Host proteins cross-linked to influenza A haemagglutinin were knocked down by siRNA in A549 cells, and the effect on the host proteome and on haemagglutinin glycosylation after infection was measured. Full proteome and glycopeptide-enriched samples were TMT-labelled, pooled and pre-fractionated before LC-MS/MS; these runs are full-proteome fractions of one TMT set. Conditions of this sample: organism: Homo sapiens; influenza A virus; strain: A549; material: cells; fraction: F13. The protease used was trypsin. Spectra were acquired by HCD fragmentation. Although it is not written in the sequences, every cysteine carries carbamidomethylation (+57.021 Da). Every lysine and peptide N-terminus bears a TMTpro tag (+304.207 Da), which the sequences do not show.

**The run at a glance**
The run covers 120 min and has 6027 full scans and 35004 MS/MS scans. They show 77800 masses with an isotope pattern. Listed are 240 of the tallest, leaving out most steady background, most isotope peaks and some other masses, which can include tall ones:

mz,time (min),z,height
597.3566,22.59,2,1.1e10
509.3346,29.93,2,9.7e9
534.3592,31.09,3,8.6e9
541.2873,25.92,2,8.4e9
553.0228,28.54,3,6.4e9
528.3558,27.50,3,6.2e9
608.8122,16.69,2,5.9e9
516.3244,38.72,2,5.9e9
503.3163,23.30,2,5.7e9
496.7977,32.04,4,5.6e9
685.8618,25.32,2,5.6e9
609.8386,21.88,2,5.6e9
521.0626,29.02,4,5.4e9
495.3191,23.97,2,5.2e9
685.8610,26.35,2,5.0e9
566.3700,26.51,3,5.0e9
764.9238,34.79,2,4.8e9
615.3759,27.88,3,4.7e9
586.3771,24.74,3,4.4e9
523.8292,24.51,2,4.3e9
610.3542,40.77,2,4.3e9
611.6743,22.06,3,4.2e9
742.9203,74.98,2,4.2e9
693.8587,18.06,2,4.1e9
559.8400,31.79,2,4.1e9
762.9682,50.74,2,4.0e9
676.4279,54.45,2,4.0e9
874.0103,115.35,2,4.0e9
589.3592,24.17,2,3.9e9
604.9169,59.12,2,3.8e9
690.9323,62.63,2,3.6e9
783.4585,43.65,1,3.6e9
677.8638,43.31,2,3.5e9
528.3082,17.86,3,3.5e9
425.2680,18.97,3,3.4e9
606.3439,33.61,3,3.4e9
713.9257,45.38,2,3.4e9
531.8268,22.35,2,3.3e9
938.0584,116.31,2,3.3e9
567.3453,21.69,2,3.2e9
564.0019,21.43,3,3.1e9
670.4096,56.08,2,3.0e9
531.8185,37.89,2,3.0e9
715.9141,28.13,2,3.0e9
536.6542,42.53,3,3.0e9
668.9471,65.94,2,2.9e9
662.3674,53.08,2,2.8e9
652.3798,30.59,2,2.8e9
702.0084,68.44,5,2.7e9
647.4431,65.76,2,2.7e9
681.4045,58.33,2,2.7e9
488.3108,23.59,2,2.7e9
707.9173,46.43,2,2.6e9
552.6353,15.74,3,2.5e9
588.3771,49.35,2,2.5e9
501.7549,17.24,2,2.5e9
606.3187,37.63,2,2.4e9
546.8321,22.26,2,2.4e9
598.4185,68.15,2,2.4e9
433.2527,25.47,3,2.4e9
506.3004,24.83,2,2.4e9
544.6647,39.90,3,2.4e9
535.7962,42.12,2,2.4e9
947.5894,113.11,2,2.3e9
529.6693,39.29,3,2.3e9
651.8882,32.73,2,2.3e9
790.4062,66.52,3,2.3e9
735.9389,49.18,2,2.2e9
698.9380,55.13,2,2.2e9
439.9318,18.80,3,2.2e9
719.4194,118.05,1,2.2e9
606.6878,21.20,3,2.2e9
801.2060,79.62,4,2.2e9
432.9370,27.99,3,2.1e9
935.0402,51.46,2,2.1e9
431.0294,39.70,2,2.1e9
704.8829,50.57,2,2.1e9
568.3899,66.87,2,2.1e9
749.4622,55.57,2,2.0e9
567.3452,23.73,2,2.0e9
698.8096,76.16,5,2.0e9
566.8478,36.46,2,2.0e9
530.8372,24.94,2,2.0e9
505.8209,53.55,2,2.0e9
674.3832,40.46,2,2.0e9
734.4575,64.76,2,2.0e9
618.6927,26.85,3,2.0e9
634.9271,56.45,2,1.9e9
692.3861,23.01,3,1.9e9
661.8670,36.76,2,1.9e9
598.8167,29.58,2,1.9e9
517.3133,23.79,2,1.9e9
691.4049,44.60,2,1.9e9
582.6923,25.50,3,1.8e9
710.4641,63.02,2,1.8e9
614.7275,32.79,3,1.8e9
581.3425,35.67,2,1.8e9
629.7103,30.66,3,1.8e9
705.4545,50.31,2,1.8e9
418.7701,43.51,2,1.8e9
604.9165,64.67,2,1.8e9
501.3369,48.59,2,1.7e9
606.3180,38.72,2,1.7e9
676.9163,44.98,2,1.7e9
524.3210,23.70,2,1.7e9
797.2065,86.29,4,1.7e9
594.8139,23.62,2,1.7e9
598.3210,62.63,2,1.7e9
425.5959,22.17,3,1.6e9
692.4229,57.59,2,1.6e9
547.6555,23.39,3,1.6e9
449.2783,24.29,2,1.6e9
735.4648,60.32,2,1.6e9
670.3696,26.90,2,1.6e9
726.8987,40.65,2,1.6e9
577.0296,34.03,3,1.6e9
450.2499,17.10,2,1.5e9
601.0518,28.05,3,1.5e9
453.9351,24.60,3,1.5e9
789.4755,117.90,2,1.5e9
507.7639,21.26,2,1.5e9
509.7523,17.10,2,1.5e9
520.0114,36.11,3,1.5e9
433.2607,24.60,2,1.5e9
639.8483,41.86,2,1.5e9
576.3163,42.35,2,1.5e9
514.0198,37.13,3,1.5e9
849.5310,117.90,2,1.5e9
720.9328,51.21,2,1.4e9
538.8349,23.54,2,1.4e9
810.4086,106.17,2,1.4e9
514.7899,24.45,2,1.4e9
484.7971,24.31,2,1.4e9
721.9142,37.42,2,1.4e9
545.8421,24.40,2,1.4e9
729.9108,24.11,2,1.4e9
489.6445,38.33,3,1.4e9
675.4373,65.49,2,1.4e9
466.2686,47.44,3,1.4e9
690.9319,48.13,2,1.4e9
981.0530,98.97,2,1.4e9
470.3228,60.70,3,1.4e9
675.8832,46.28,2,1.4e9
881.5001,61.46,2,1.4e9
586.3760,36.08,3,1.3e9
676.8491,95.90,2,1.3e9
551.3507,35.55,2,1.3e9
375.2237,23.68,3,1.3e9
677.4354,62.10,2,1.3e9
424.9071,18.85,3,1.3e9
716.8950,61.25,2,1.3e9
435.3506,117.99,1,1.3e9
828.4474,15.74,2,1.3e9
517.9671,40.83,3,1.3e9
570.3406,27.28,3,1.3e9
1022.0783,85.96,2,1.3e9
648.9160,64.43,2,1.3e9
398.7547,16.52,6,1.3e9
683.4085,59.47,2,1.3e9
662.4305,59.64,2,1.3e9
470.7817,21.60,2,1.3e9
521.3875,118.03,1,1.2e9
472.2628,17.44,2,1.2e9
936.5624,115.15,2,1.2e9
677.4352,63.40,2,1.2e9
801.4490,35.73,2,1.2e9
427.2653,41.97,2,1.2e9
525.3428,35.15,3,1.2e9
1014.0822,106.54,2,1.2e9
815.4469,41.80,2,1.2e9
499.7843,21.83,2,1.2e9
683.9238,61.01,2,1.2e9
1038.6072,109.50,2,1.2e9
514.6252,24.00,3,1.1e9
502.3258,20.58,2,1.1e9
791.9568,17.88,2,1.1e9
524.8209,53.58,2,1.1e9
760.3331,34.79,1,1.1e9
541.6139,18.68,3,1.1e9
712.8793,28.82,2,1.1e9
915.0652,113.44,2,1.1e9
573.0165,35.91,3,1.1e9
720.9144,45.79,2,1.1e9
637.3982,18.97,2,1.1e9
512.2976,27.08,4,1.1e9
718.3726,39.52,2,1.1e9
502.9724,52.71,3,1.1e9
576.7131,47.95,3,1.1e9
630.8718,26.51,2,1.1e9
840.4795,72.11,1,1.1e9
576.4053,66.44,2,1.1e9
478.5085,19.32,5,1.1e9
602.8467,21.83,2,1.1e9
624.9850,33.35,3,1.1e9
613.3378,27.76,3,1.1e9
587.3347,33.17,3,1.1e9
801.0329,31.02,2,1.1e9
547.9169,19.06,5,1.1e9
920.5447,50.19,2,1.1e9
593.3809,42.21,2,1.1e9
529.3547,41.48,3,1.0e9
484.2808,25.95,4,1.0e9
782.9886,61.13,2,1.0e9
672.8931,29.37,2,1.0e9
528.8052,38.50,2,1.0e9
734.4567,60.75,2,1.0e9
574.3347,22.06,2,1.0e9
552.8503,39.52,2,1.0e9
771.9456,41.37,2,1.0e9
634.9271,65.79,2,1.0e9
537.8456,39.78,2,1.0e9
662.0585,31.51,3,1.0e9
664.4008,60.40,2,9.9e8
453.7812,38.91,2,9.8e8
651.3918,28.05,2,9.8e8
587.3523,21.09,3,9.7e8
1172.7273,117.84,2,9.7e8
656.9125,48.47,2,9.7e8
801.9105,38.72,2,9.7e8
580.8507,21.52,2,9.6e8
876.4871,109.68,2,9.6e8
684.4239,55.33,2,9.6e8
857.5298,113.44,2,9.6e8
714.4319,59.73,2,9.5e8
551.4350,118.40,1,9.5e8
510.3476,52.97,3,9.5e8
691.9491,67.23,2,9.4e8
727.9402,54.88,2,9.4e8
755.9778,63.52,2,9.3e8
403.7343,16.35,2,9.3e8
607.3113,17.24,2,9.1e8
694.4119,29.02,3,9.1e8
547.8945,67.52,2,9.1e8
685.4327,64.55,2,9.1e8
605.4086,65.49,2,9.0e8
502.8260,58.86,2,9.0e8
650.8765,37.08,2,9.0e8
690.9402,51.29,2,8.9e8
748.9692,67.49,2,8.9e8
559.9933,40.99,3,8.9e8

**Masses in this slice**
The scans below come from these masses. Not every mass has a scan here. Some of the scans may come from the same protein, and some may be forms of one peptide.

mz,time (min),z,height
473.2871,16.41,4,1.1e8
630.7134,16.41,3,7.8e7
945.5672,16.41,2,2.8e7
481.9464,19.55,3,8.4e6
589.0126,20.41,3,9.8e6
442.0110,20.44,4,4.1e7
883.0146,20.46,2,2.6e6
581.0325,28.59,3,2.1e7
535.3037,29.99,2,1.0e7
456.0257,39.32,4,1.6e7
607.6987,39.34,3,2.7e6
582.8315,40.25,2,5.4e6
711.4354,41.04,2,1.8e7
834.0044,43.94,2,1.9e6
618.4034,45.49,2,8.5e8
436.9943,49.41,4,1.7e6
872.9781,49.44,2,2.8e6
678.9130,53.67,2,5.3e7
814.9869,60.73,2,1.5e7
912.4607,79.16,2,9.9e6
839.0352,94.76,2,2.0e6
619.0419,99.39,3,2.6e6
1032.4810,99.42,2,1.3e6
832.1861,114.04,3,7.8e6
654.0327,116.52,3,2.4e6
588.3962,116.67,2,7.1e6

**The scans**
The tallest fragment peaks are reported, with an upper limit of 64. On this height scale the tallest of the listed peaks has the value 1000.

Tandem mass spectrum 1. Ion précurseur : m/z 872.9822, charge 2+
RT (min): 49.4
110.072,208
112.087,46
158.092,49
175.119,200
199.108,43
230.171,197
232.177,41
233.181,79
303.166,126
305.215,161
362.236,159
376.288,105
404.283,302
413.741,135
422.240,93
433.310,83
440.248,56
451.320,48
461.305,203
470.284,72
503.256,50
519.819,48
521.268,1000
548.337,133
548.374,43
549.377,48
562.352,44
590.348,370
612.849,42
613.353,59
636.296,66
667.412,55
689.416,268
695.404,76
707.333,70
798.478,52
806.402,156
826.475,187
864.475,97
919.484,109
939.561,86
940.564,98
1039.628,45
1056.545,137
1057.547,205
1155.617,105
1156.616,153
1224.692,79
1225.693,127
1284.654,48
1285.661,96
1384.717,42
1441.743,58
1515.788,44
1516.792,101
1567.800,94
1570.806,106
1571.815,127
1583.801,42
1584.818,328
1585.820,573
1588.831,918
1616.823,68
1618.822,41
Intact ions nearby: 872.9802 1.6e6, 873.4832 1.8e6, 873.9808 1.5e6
Suggested sequence: GVEVHIVADATSSR
Assignment confidence: 99%
Next best: nothing close
Explained peaks:
mz,ion
175.12,y1 +R
521.27,y5
636.30,y6 +D
707.33,y7 +A
806.40,y8 +V
919.48,y9 +I
1056.55,y10 +H
1155.62,y11 +V
1284.65,y12 +E
362.24,b1 +G
461.31,b2 +V
590.35,b3 +E
689.42,b4 +V
826.48,b5 +H
939.56,b6 +I
519.82,b7++ +V
1224.69,b9 +AD
612.85,b9++
158.09,y1-NH3
503.26,y5-H2O
433.31,a2
562.35,a3
798.48,a5
864.48,precursor-NH3++
110.07,Imm-H
112.09,Imm-R-NH3
305.22,tag ion
613.35,b9++ isotope
940.56,b6 isotope

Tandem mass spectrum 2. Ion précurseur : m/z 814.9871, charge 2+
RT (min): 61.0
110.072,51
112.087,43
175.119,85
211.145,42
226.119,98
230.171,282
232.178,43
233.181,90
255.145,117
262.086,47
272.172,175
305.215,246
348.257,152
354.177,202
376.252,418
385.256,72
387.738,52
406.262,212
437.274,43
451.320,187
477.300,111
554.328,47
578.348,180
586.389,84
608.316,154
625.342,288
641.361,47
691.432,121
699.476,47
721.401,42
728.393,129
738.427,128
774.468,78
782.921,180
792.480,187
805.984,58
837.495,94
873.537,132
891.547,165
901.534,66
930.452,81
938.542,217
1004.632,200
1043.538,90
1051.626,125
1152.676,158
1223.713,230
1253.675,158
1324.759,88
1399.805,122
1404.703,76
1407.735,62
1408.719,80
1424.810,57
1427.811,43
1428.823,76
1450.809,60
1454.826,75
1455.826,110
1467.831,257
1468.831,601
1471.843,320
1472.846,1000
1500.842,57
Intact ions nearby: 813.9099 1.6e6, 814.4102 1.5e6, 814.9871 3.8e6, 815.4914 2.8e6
Suggested sequence: TATITVLPQQPR
Assignment confidence: 99%
Next best: nothing close
Explained peaks:
mz,ion
175.12,y1 +R
272.17,y2 +P
625.34,y5 +PQQ
738.43,y6 +L
837.50,y7 +V
938.54,y8 +T
1051.63,y9 +I
1152.68,y10 +T
1223.71,y11 +A
406.26,b1 +T
477.30,b2 +A
578.35,b3 +T
691.43,b4 +I
792.48,b5 +T
891.55,b6 +V
1004.63,b7 +L
255.15,y2-NH3
608.32,y5-NH3
721.40,y6-NH3
774.47,b5-H2O
873.54,b6-H2O
805.98,precursor-H2O++
354.18,int(PQQ)
112.09,Imm-R-NH3
305.22,tag ion

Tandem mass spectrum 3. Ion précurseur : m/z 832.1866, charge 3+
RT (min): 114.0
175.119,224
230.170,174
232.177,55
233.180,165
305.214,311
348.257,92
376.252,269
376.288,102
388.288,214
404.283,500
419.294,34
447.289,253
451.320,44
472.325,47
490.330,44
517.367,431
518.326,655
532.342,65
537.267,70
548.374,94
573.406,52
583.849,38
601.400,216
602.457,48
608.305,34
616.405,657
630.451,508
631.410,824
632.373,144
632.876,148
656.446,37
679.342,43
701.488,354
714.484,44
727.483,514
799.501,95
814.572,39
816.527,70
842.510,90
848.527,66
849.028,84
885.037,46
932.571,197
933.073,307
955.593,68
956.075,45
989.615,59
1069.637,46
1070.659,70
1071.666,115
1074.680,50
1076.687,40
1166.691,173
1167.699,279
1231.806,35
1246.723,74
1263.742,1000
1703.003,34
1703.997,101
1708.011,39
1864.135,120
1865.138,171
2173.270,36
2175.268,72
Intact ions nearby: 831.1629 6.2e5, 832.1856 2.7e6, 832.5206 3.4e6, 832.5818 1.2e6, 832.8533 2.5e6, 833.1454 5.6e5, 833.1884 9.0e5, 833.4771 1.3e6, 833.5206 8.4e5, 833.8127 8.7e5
Suggested sequence: AAALPAKPPNLDAALALLR
Assignment confidence: 99%
Next best: nothing close
Explained peaks:
mz,ion
175.12,y1 +R
472.33,y4 +ALL
656.45,y6 +AL
727.48,y7 +A
842.51,y8 +D
955.59,y9 +L
1069.64,y10 +N
1166.69,y11 +P
583.85,y11++
1263.74,y12 +P
632.37,y12++
848.53,y13++ +K
1864.14,y15 +PA
932.57,y15++
376.25,b1 +A
447.29,b2 +A
518.33,b3 +A
631.41,b4 +L
799.50,b6 +PA
1231.81,b7 +K
616.41,b7++
1246.72,y12-NH3
348.26,a1
419.29,a2
490.33,a3
537.27,int(PPNLD)
601.40,int(PAK)
608.31,int(PPNLDA)
714.48,int(LPAK)
305.21,tag ion
632.88,y12++ isotope
849.03,y13++ isotope
933.07,y15++ isotope
1865.14,y15 isotope

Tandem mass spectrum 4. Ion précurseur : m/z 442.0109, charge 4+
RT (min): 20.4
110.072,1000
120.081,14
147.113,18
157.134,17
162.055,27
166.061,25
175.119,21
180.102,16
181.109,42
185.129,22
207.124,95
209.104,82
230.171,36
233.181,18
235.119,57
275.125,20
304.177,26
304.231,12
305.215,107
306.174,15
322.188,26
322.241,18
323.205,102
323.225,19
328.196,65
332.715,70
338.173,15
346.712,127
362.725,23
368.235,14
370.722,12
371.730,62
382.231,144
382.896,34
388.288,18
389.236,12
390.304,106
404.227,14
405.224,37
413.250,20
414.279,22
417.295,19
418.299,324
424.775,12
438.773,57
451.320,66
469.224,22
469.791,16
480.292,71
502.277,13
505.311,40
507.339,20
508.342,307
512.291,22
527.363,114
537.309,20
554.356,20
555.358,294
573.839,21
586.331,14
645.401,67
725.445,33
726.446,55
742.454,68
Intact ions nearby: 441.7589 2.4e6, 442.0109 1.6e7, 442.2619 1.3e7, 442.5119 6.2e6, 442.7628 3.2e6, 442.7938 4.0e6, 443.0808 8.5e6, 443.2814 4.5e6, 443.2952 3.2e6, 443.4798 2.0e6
Suggested sequence: LHHALM(+15.99)PHGK
Assignment confidence: 99%
Next best: nothing close
Explained peaks:
mz,ion
451.32,y1 +K
508.34,y2 +G
645.40,y3 +H
323.21,y3++
742.45,y4 +P
371.73,y4++
537.31,y7++ +ALM(+15.99)
404.23,y8+++ +H
418.30,b1 +L
555.36,b2 +H
346.71,b3++ +H
382.23,b4++ +A
438.77,b5++ +L
512.29,b6++ +M(+15.99)
505.31,y7-CH4SO++
390.30,a1
527.36,a2
157.13,int(AL-CO)
181.11,int(HA-CO)
185.13,int(AL)
207.12,int(PH-CO)
209.10,int(HA)
235.12,int(PH)
275.13,int(HH)
322.19,int(HAL)
469.22,int(HALM(+15.99))
110.07,Imm-H
305.22,tag ion

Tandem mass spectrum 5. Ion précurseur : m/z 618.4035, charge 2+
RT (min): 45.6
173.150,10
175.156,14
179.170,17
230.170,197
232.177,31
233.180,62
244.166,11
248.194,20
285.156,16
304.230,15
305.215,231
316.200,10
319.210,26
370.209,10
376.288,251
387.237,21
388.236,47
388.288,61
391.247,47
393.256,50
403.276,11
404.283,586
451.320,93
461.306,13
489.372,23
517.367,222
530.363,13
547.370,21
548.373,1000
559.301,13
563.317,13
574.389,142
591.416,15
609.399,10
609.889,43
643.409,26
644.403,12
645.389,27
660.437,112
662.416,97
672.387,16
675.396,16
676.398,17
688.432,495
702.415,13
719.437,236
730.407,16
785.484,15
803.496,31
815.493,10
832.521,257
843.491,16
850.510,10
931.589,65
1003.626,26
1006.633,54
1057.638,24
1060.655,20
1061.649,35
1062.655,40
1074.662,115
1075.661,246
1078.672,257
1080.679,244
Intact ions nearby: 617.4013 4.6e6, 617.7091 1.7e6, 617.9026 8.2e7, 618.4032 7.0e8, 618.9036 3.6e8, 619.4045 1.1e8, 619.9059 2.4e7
Suggested sequence: no reliable match

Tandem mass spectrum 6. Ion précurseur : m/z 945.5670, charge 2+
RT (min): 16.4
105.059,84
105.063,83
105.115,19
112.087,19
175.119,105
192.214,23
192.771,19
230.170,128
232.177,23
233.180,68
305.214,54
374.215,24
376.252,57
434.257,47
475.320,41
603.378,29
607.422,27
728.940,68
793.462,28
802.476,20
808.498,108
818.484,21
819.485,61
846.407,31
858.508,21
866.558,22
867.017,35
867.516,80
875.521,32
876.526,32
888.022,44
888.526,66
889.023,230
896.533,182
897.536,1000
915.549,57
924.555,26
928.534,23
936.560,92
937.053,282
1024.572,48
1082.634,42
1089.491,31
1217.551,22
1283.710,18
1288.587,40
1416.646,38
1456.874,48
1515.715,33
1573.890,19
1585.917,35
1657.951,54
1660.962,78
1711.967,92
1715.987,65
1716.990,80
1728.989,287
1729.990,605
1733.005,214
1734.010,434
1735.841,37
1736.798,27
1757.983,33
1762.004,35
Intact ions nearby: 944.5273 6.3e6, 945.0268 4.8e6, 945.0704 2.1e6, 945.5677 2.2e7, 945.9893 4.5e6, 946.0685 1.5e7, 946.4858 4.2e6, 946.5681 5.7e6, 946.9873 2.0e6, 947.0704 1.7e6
Suggested sequence: EKSESNKR
Assignment confidence: 98%
Next best: nothing close
Explained peaks:
mz,ion
175.12,y1 +R
607.42,y2 +K
808.50,y4 +SN
1024.57,y6 +SE
1456.87,y7 +K
728.94,y7++
434.26,b1 +E
866.56,b2 +K
1082.63,b4 +SE
1283.71,b6 +SN
858.51,b7++ +K
936.56,precursor-H2O++
937.05,precursor-NH3++
112.09,Imm-R-NH3
305.21,tag ion
Probably mixed in: AVQAQGGESQQEAQR (2+), giving y3 374.22, b2 475.32, b3 603.38, b5 802.48, y7 846.41, y10 1089.49, y11 1217.55, y12 1288.59, y13 1416.65, y14 1515.72

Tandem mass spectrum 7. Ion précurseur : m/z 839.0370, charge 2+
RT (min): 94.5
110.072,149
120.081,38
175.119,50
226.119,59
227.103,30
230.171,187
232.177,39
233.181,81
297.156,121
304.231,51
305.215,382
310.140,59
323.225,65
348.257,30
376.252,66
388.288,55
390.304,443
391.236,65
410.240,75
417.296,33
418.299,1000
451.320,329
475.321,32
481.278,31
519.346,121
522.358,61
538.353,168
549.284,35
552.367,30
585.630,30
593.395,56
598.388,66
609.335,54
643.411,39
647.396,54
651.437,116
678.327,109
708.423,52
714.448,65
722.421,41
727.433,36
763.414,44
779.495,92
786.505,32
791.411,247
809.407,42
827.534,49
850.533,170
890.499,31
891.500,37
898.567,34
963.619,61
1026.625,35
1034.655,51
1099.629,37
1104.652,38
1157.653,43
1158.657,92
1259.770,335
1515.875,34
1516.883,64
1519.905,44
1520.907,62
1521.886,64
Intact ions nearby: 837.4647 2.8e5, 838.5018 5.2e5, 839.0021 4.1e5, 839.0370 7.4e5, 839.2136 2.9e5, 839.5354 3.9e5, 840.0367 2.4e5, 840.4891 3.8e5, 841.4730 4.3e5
Suggested sequence: IPQAIAQLSK
Assignment confidence: 99%
Next best: nothing close
Explained peaks:
mz,ion
451.32,y1 +K
538.35,y2 +S
651.44,y3 +L
779.50,y4 +Q
850.53,y5 +A
963.62,y6 +I
1034.66,y7 +A
1259.77,y9 +PQ
418.30,b1 +I
643.41,b3 +PQ
714.45,b4 +A
827.53,b5 +I
898.57,b6 +A
1026.63,b7 +Q
390.30,a1
226.12,int(PQ)
297.16,int(PQA)
410.24,int(PQAI)
481.28,int(PQAIA)
609.34,int(PQAIAQ)
305.22,tag ion

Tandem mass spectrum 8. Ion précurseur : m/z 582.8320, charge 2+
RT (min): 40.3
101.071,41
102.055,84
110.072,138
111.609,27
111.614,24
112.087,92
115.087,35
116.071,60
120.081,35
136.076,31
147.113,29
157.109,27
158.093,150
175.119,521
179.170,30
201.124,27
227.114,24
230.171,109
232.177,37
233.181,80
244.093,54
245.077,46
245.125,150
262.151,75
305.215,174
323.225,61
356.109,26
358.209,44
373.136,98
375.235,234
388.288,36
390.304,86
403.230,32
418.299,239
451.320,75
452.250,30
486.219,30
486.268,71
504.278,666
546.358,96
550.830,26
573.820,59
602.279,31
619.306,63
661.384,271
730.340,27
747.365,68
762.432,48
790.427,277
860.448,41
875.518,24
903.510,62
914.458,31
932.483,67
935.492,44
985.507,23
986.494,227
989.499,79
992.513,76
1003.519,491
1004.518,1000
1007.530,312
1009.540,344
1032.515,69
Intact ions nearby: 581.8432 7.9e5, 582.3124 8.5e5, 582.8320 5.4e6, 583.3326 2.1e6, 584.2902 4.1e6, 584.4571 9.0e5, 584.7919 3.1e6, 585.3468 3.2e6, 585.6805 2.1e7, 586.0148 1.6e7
Suggested sequence: IQDELSR
Assignment confidence: 99%
Next best: nothing close
Explained peaks:
mz,ion
175.12,y1 +R
262.15,y2 +S
375.24,y3 +L
504.28,y4 +E
619.31,y5 +D
747.37,y6 +Q
418.30,b1 +I
546.36,b2 +Q
661.38,b3 +D
790.43,b4 +E
903.51,b5 +L
157.11,y1-H2O
158.09,y1-NH3
245.13,y2-NH3
358.21,y3-NH3
486.27,y4-H2O
602.28,y5-NH3
730.34,y6-NH3
390.30,a1
762.43,a4
875.52,a5
201.12,int(LS)
244.09,int(QD)
245.08,int(DE)
373.14,int(QDE)
486.22,int(QDEL)
101.07,Imm-Q
102.06,Imm-E
112.09,Imm-R-NH3
305.22,tag ion

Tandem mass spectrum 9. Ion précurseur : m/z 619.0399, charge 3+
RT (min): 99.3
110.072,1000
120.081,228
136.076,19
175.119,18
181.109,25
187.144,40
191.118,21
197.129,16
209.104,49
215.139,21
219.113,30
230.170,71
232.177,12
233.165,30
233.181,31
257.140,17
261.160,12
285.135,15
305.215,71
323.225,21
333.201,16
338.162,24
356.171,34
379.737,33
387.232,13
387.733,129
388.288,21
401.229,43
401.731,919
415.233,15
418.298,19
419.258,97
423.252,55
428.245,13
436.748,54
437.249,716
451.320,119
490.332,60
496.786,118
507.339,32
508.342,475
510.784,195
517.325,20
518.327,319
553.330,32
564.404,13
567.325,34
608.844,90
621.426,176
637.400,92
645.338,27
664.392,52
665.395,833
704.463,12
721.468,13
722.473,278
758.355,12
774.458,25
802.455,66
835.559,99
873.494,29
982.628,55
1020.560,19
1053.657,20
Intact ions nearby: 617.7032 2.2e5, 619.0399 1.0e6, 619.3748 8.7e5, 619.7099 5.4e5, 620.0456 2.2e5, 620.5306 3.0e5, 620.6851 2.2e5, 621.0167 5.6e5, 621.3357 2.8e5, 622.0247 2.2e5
Suggested sequence: NVFHAFITIGK
Assignment confidence: 99%
Next best: nothing close
Explained peaks:
mz,ion
451.32,y1 +K
508.34,y2 +G
621.43,y3 +I
722.47,y4 +T
835.56,y5 +I
982.63,y6 +F
1053.66,y7 +A
419.26,b1 +N
518.33,b2 +V
665.40,b3 +F
802.46,b4 +H
401.73,b4++
873.49,b5 +A
437.25,b5++
1020.56,b6 +F
510.78,b6++
567.33,b7++ +I
704.46,y4-H2O
428.25,b5-H2O++
608.84,b8-H2O++
490.33,a2
637.40,a3
774.46,a4
181.11,int(HA-CO)
187.14,int(IT-CO)
191.12,int(AF-CO)
197.13,int(IT-H2O)
209.10,int(HA)
215.14,int(IT)
219.11,int(AF)
233.17,int(FI-CO)
257.14,int(FH-CO)
261.16,int(FI)
285.14,int(FH)
356.17,int(FHA)
110.07,Imm-H
120.08,Imm-F
305.22,tag ion

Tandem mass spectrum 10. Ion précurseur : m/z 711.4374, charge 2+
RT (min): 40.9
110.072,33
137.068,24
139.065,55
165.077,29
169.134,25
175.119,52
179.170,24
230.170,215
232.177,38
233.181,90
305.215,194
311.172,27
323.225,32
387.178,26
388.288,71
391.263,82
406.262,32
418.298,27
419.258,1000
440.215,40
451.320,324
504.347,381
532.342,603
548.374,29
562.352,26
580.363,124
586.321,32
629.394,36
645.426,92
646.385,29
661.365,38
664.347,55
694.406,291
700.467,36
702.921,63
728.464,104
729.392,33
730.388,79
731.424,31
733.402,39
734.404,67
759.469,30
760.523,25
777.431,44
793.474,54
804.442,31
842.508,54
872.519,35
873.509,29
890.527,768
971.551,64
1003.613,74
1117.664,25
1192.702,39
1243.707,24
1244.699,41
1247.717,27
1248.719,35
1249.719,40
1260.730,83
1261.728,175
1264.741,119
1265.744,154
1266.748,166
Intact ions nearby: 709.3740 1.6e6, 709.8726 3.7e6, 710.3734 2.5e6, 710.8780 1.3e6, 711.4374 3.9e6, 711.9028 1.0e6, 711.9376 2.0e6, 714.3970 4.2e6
Suggested sequence: NIPVNEK
Assignment confidence: 99%
Next best: nothing close
Explained peaks:
mz,ion
451.32,y1 +K
580.36,y2 +E
694.41,y3 +N
793.47,y4 +V
890.53,y5 +P
1003.61,y6 +I
419.26,b1 +N
532.34,b2 +I
629.39,b3 +P
728.46,b4 +V
842.51,b5 +N
971.55,b6 +E
562.35,y2-H2O
872.52,y5-H2O
873.51,y5-NH3
391.26,a1
504.35,a2
700.47,a4
702.92,precursor-NH3++
311.17,int(PVN)
440.22,int(PVNE)
305.22,tag ion

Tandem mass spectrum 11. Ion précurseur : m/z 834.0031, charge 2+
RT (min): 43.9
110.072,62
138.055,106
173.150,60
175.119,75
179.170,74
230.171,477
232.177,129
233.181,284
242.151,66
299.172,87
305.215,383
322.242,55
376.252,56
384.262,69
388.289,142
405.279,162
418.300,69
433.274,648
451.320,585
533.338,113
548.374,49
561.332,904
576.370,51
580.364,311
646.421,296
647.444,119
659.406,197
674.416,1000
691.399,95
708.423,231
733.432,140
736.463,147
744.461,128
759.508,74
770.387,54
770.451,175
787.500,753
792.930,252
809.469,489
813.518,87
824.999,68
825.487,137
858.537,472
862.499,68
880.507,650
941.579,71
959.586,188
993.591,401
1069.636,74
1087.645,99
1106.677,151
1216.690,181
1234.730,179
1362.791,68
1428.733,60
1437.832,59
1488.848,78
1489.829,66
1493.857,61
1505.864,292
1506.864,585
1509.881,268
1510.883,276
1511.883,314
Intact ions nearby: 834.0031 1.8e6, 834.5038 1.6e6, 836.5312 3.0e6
Suggested sequence: QQIIATQEK
Assignment confidence: 99%
Next best: nothing close
Explained peaks:
mz,ion
451.32,y1 +K
580.36,y2 +E
708.42,y3 +Q
809.47,y4 +T
880.51,y5 +A
993.59,y6 +I
1106.68,y7 +I
1234.73,y8 +Q
433.27,b1 +Q
561.33,b2 +Q
674.42,b3 +I
787.50,b4 +I
858.54,b5 +A
959.59,b6 +T
1087.65,b7 +Q
1216.69,b8 +E
691.40,y3-NH3
862.50,y5-H2O
941.58,b6-H2O
1069.64,b7-H2O
405.28,a1
533.34,a2
646.42,a3
759.51,a4
825.00,precursor-H2O++
825.49,precursor-NH3++
242.15,int(QI)
305.22,tag ion

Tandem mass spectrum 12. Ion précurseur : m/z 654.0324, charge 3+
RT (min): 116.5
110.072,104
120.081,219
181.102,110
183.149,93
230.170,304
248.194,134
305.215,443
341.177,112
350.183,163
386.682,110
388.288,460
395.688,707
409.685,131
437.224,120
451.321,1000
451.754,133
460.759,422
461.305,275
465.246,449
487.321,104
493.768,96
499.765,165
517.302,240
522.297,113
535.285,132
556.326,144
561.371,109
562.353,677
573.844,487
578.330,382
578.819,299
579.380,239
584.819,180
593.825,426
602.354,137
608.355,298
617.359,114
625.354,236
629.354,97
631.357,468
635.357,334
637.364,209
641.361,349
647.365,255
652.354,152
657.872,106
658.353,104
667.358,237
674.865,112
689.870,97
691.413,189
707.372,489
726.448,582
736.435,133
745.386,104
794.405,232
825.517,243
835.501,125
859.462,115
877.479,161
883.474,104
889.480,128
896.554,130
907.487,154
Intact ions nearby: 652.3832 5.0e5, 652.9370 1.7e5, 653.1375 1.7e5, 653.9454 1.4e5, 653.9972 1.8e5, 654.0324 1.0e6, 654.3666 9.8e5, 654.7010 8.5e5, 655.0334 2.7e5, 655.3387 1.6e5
Suggested sequence: none found

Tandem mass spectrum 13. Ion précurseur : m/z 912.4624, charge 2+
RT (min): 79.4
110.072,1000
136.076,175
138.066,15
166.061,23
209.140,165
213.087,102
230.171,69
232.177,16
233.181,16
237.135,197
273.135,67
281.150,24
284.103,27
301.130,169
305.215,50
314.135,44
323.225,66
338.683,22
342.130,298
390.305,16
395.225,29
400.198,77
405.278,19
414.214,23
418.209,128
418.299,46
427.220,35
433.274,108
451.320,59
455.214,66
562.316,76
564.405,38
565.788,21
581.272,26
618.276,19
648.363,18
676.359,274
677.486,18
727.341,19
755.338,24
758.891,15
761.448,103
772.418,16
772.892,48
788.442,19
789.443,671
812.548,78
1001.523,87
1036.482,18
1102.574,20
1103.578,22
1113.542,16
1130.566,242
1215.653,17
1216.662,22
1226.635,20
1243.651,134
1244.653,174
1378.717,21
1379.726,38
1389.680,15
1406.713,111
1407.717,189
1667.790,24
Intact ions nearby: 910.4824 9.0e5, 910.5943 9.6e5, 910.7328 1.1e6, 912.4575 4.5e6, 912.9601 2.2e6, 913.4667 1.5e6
Suggested sequence: QENLPDEIYHVY
Assignment confidence: 99%
Next best: nothing close
Explained peaks:
mz,ion
281.15,y2 +VY
418.21,y3 +H
581.27,y4 +Y
433.27,b1 +Q
562.32,b2 +E
676.36,b3 +N
789.44,b4 +L
1001.52,b6 +PD
1130.57,b7 +E
1243.65,b8 +I
1406.71,b9 +Y
400.20,y3-H2O
772.42,b4-NH3
1113.54,b7-NH3
1389.68,b9-NH3
405.28,a1
648.36,a3
761.45,a4
1102.57,a7
1215.65,a8
1378.72,a9
209.14,int(HV-CO)
213.09,int(PD)
237.14,int(HV)
273.14,int(YH-CO)
301.13,int(YH)
342.13,int(PDE)
414.21,int(IYH)
455.21,int(LPDE)
618.28,int(PDEIY)
755.34,int(PDEIYH)
110.07,Imm-H
136.08,Imm-Y
305.22,tag ion
1103.58,a7 isotope
1216.66,a8 isotope
1244.65,b8 isotope
1407.72,b9 isotope

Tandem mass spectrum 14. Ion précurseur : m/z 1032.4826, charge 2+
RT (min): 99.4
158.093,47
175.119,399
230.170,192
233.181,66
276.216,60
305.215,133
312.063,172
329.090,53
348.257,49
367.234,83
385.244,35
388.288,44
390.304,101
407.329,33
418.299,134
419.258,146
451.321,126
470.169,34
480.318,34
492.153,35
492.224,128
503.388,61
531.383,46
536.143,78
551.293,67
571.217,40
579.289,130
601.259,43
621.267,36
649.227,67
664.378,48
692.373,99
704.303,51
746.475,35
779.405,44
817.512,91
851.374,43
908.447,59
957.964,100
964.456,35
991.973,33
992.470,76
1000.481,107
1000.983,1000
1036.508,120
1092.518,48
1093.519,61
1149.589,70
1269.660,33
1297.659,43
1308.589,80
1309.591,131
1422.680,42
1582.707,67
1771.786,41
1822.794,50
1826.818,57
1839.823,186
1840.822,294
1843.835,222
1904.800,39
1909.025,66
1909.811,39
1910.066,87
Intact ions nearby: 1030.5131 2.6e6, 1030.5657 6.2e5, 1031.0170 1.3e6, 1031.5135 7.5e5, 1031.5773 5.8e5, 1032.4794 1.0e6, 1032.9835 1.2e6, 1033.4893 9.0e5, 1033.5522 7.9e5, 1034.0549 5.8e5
Suggested sequence: NCISEQLFM(+15.99)EMADR
Assignment confidence: 99%
Next best: nothing close
Explained peaks:
mz,ion
175.12,y1 +R
492.22,y4 +MAD
621.27,y5 +E
419.26,b1 +N
579.29,b2 +C
692.37,b3 +I
779.41,b4 +S
908.45,b5 +E
1036.51,b6 +Q
1149.59,b7 +L
158.09,y1-NH3
704.30,y6-CH4SO
851.37,y7-CH4SO
964.46,y8-CH4SO
1092.52,y9-CH4SO
1308.59,y11-CH4SO
551.29,a2
664.38,a3
1000.48,precursor-CH4SO++
305.22,tag ion
1093.52,y9-CH4SO isotope

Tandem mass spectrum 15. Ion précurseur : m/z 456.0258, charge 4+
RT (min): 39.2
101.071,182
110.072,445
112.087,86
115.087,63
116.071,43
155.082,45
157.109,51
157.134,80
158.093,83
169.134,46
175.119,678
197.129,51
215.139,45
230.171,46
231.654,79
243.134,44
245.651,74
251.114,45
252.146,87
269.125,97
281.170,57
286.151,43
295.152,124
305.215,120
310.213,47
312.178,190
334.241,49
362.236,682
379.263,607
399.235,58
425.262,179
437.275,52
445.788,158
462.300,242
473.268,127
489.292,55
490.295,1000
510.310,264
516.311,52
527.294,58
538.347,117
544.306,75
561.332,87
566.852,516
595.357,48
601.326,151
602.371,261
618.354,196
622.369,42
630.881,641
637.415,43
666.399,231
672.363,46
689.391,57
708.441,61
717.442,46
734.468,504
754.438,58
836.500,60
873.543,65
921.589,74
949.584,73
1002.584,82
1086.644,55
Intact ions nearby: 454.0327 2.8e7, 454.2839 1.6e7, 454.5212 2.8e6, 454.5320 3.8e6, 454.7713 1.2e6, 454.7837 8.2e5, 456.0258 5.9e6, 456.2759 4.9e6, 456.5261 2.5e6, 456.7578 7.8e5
Suggested sequence: GQAGALERPVLIHR
Assignment confidence: 99%
Next best: nothing close
Explained peaks:
mz,ion
175.12,y1 +R
312.18,y2 +H
425.26,y3 +I
538.35,y4 +L
637.42,y5 +V
734.47,y6 +P
445.79,y7++ +R
510.31,y8++ +E
566.85,y9++ +L
602.37,y10++ +A
630.88,y11++ +G
666.40,y12++ +A
362.24,b1 +G
490.30,b2 +Q
561.33,b3 +A
618.35,b4 +G
689.39,b5 +A
157.11,y1-H2O
158.09,y1-NH3
295.15,y2-NH3
717.44,y6-NH3
873.54,y7-NH3
437.28,y7-NH3++
1002.58,y8-NH3
622.37,y11-NH3++
473.27,b2-NH3
601.33,b4-NH3
672.36,b5-NH3
334.24,a1
462.30,a2
169.13,int(PV-CO)
197.13,int(PV)
215.14,int(LE-CO)
243.13,int(LE)
286.15,int(ER)
310.21,int(PVL)
399.24,int(LER)
101.07,Imm-Q
110.07,Imm-H
112.09,Imm-R-NH3
305.22,tag ion

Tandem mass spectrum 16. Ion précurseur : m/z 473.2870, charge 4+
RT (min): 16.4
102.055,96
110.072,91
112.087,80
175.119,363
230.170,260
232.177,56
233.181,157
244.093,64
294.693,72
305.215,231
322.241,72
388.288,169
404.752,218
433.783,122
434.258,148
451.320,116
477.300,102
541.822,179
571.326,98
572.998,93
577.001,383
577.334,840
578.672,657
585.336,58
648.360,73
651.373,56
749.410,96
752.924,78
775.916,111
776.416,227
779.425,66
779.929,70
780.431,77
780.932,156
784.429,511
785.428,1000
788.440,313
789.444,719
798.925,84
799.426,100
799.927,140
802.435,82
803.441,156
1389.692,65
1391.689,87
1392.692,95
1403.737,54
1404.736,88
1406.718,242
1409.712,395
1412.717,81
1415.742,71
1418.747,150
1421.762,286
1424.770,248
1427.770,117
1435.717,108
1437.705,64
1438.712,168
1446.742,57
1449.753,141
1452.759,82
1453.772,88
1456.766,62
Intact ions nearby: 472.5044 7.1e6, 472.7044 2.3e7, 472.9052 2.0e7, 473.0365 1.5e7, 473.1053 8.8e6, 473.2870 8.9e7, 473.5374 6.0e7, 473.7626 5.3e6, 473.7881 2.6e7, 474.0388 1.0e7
Suggested sequence: EKSESNKR
Assignment confidence: 90%
Next best: nothing close
Explained peaks:
mz,ion
175.12,y1 +R
404.75,y4++ +SNK
434.26,b1 +E
433.78,b2++ +K
477.30,b3++ +S
541.82,b4++ +E
585.34,b5++ +S
102.06,Imm-E
112.09,Imm-R-NH3
305.22,tag ion

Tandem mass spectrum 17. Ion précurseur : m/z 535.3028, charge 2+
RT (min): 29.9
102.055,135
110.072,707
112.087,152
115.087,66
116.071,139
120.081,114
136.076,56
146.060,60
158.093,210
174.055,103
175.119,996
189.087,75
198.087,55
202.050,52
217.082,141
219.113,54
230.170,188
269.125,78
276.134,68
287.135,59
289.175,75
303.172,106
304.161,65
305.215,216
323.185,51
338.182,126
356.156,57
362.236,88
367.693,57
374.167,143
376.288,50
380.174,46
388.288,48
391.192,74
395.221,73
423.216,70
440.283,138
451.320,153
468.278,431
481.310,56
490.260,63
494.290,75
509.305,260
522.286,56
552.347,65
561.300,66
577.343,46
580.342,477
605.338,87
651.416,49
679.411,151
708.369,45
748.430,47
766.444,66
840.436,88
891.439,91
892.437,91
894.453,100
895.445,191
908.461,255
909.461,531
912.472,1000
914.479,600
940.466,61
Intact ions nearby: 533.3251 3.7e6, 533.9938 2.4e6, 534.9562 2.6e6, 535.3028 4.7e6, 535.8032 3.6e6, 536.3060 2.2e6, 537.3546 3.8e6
Suggested sequence: GFAVSER
Assignment confidence: 99%
Next best: nothing close
Explained peaks:
mz,ion
175.12,y1 +R
304.16,y2 +E
391.19,y3 +S
490.26,y4 +V
561.30,y5 +A
708.37,y6 +F
362.24,b1 +G
509.31,b2 +F
580.34,b3 +A
679.41,b4 +V
766.44,b5 +S
158.09,y1-NH3
287.14,y2-NH3
374.17,y3-NH3
748.43,b5-H2O
481.31,a2
552.35,a3
651.42,a4
102.06,Imm-E
112.09,Imm-R-NH3
120.08,Imm-F
305.22,tag ion

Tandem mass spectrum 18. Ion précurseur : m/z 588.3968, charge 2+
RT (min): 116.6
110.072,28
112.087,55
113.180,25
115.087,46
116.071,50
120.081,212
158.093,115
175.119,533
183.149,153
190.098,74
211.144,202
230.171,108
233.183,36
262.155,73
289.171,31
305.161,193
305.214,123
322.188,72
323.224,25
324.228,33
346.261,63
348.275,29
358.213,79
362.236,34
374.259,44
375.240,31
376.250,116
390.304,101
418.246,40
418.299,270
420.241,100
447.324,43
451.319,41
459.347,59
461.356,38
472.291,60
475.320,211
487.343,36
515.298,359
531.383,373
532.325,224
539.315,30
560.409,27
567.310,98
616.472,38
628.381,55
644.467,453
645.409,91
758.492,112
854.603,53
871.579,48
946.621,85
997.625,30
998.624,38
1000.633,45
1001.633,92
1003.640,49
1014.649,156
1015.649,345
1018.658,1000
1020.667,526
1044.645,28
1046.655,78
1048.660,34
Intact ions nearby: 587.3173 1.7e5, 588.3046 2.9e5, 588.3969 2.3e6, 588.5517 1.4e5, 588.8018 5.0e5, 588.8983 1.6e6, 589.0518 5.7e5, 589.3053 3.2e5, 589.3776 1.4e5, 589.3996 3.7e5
Suggested sequence: LLLPLFR
Assignment confidence: 50%
Next best: ILLPLFR, probability 50%
Explained peaks (first sequence):
mz,ion
175.12,y1 +R
322.19,y2 +F
532.33,y4 +PL
645.41,y5 +L
758.49,y6 +L
418.30,b1 +L
531.38,b2 +L
644.47,b3 +L
854.60,b5 +PL
158.09,y1-NH3
305.16,y2-NH3
418.25,y3-NH3
515.30,y4-NH3
628.38,y5-NH3
390.30,a1
616.47,a3
183.15,int(LP-CO)
211.14,int(LP)
324.23,int(LLP)
358.21,int(PLF)
112.09,Imm-R-NH3
120.08,Imm-F
305.21,tag ion

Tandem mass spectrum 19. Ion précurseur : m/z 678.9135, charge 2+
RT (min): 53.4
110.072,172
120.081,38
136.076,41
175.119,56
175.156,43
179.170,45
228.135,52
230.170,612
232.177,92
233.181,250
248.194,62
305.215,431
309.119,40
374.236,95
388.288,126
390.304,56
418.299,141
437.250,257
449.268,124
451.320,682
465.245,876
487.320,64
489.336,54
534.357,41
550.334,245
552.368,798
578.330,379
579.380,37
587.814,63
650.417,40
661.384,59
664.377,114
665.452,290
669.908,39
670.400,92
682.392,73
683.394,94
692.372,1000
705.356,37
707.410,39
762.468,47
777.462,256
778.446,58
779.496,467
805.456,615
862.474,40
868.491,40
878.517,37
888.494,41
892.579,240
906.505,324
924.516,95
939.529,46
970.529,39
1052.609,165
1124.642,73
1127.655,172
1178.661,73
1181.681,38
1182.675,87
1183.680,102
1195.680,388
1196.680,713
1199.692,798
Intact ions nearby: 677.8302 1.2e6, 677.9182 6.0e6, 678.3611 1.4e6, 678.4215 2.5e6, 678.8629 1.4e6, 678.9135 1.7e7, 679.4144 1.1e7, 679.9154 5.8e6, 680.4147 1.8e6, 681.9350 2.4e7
Suggested sequence: LASMAQK
Assignment confidence: 90%
Next best: nothing close
Explained peaks:
mz,ion
451.32,y1 +K
579.38,y2 +Q
650.42,y3 +A
868.49,y5 +SM
939.53,y6 +A
418.30,b1 +L
489.34,b2 +A
707.41,b4 +SM
778.45,b5 +A
906.51,b6 +Q
888.49,b6-H2O
390.30,a1
669.91,precursor-H2O++
670.40,precursor-NH3++
305.22,tag ion

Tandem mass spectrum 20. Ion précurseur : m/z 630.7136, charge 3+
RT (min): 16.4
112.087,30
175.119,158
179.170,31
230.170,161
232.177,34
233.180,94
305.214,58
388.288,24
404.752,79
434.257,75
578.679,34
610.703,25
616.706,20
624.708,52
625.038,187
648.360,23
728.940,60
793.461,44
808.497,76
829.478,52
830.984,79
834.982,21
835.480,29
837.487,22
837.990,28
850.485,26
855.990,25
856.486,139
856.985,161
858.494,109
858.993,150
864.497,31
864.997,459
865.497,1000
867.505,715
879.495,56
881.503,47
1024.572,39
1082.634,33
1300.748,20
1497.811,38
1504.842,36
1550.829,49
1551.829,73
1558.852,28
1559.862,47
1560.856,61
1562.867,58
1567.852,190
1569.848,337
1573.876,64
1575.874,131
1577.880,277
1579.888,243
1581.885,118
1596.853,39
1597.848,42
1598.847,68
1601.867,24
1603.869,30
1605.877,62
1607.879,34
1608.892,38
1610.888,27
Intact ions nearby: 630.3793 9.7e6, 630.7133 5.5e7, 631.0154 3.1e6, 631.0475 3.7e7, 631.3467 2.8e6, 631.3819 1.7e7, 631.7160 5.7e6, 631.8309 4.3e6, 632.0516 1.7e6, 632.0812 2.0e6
The same neutral mass as scan 16, at another charge and at about the same time. The peaks in common include scan 16's b1, y1 and y4++.
Suggested sequence: EKSESNKR
Assignment confidence: 90%
Next best: nothing close
Explained peaks:
mz,ion
175.12,y1 +R
808.50,y4 +SNK
404.75,y4++
1024.57,y6 +SE
728.94,y7++ +K
434.26,b1 +E
1082.63,b4 +KSE
624.71,precursor-H2O+++
625.04,precursor-NH3+++
112.09,Imm-R-NH3
305.21,tag ion

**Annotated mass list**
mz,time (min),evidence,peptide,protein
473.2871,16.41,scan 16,EKSESNKR,CBX5
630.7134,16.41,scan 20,EKSESNKR,CBX5
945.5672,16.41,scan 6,EKSESNKR,CBX5
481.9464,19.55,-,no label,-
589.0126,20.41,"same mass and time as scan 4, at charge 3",LHHALM(+15.99)PHGK,NDUFA9
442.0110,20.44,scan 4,LHHALM(+15.99)PHGK,NDUFA9
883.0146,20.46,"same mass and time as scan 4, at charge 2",LHHALM(+15.99)PHGK,NDUFA9
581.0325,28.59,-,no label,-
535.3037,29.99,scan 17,GFAVSER,ISOC1
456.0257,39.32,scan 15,GQAGALERPVLIHR,TARS2
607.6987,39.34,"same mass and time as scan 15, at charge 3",GQAGALERPVLIHR,TARS2
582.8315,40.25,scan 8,IQDELSR,FAM89A (or a close relative)
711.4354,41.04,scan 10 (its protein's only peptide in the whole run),NIPVNEK,SAP30L (rests on one peptide)
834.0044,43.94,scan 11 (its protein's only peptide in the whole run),QQIIATQEK,CROCC (rests on one peptide)
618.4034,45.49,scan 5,no label,-
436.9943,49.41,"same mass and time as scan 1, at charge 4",GVEVHIVADATSSR,ISOC1
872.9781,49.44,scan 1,GVEVHIVADATSSR,ISOC1
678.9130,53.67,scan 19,LASMAQK,TARS2
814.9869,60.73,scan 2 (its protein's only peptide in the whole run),TATITVLPQQPR,AXL (rests on one peptide)
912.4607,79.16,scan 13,QENLPDEIYHVY,NTMT1
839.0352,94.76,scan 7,IPQAIAQLSK,NDUFA9
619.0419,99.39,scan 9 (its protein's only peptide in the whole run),NVFHAFITIGK,SLC25A35 (rests on one peptide)
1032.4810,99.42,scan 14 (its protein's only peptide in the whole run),NCISEQLFM(+15.99)EMADR,NAGA (rests on one peptide)
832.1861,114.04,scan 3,AAALPAKPPNLDAALALLR,FAM89A
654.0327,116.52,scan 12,no label,-
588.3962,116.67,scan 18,LLLPLFR (I or L uncertain),NTMT1 (or a close relative)

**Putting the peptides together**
- Scans 1 and 17: 2 peptides of Isochorismatase domain-containing protein 1 (ISOC1, Q96CN7). These scans cover residues 86-92 and 227-240 of its 298 residues.
- Scans 3 and 8: 2 peptides of Protein FAM89A (FAM89A, Q96GI7). These scans cover residues 60-66 and 76-94 of its 184 residues. 1 of the peptides could also come from a close relative.
- Scans 4 and 7: 2 peptides of NADH dehydrogenase [ubiquinone] 1 alpha subcomplex subunit 9, mitochondrial (NDUFA9, Q16795). These scans cover residues 36-45 and 148-157 of its 377 residues.
- Scans 13 and 18: 2 peptides of N-terminal Xaa-Pro-Lys N-methyltransferase 1 (NTMT1, Q9BV86). These scans cover residues 79-85 and 207-218 of its 223 residues. 1 of the peptides could also come from a close relative.
- Scans 15 and 19: 2 peptides of Threonine--tRNA ligase, mitochondrial (TARS2, Q9BW92). These scans cover residues 50-56 and 573-586 of its 718 residues.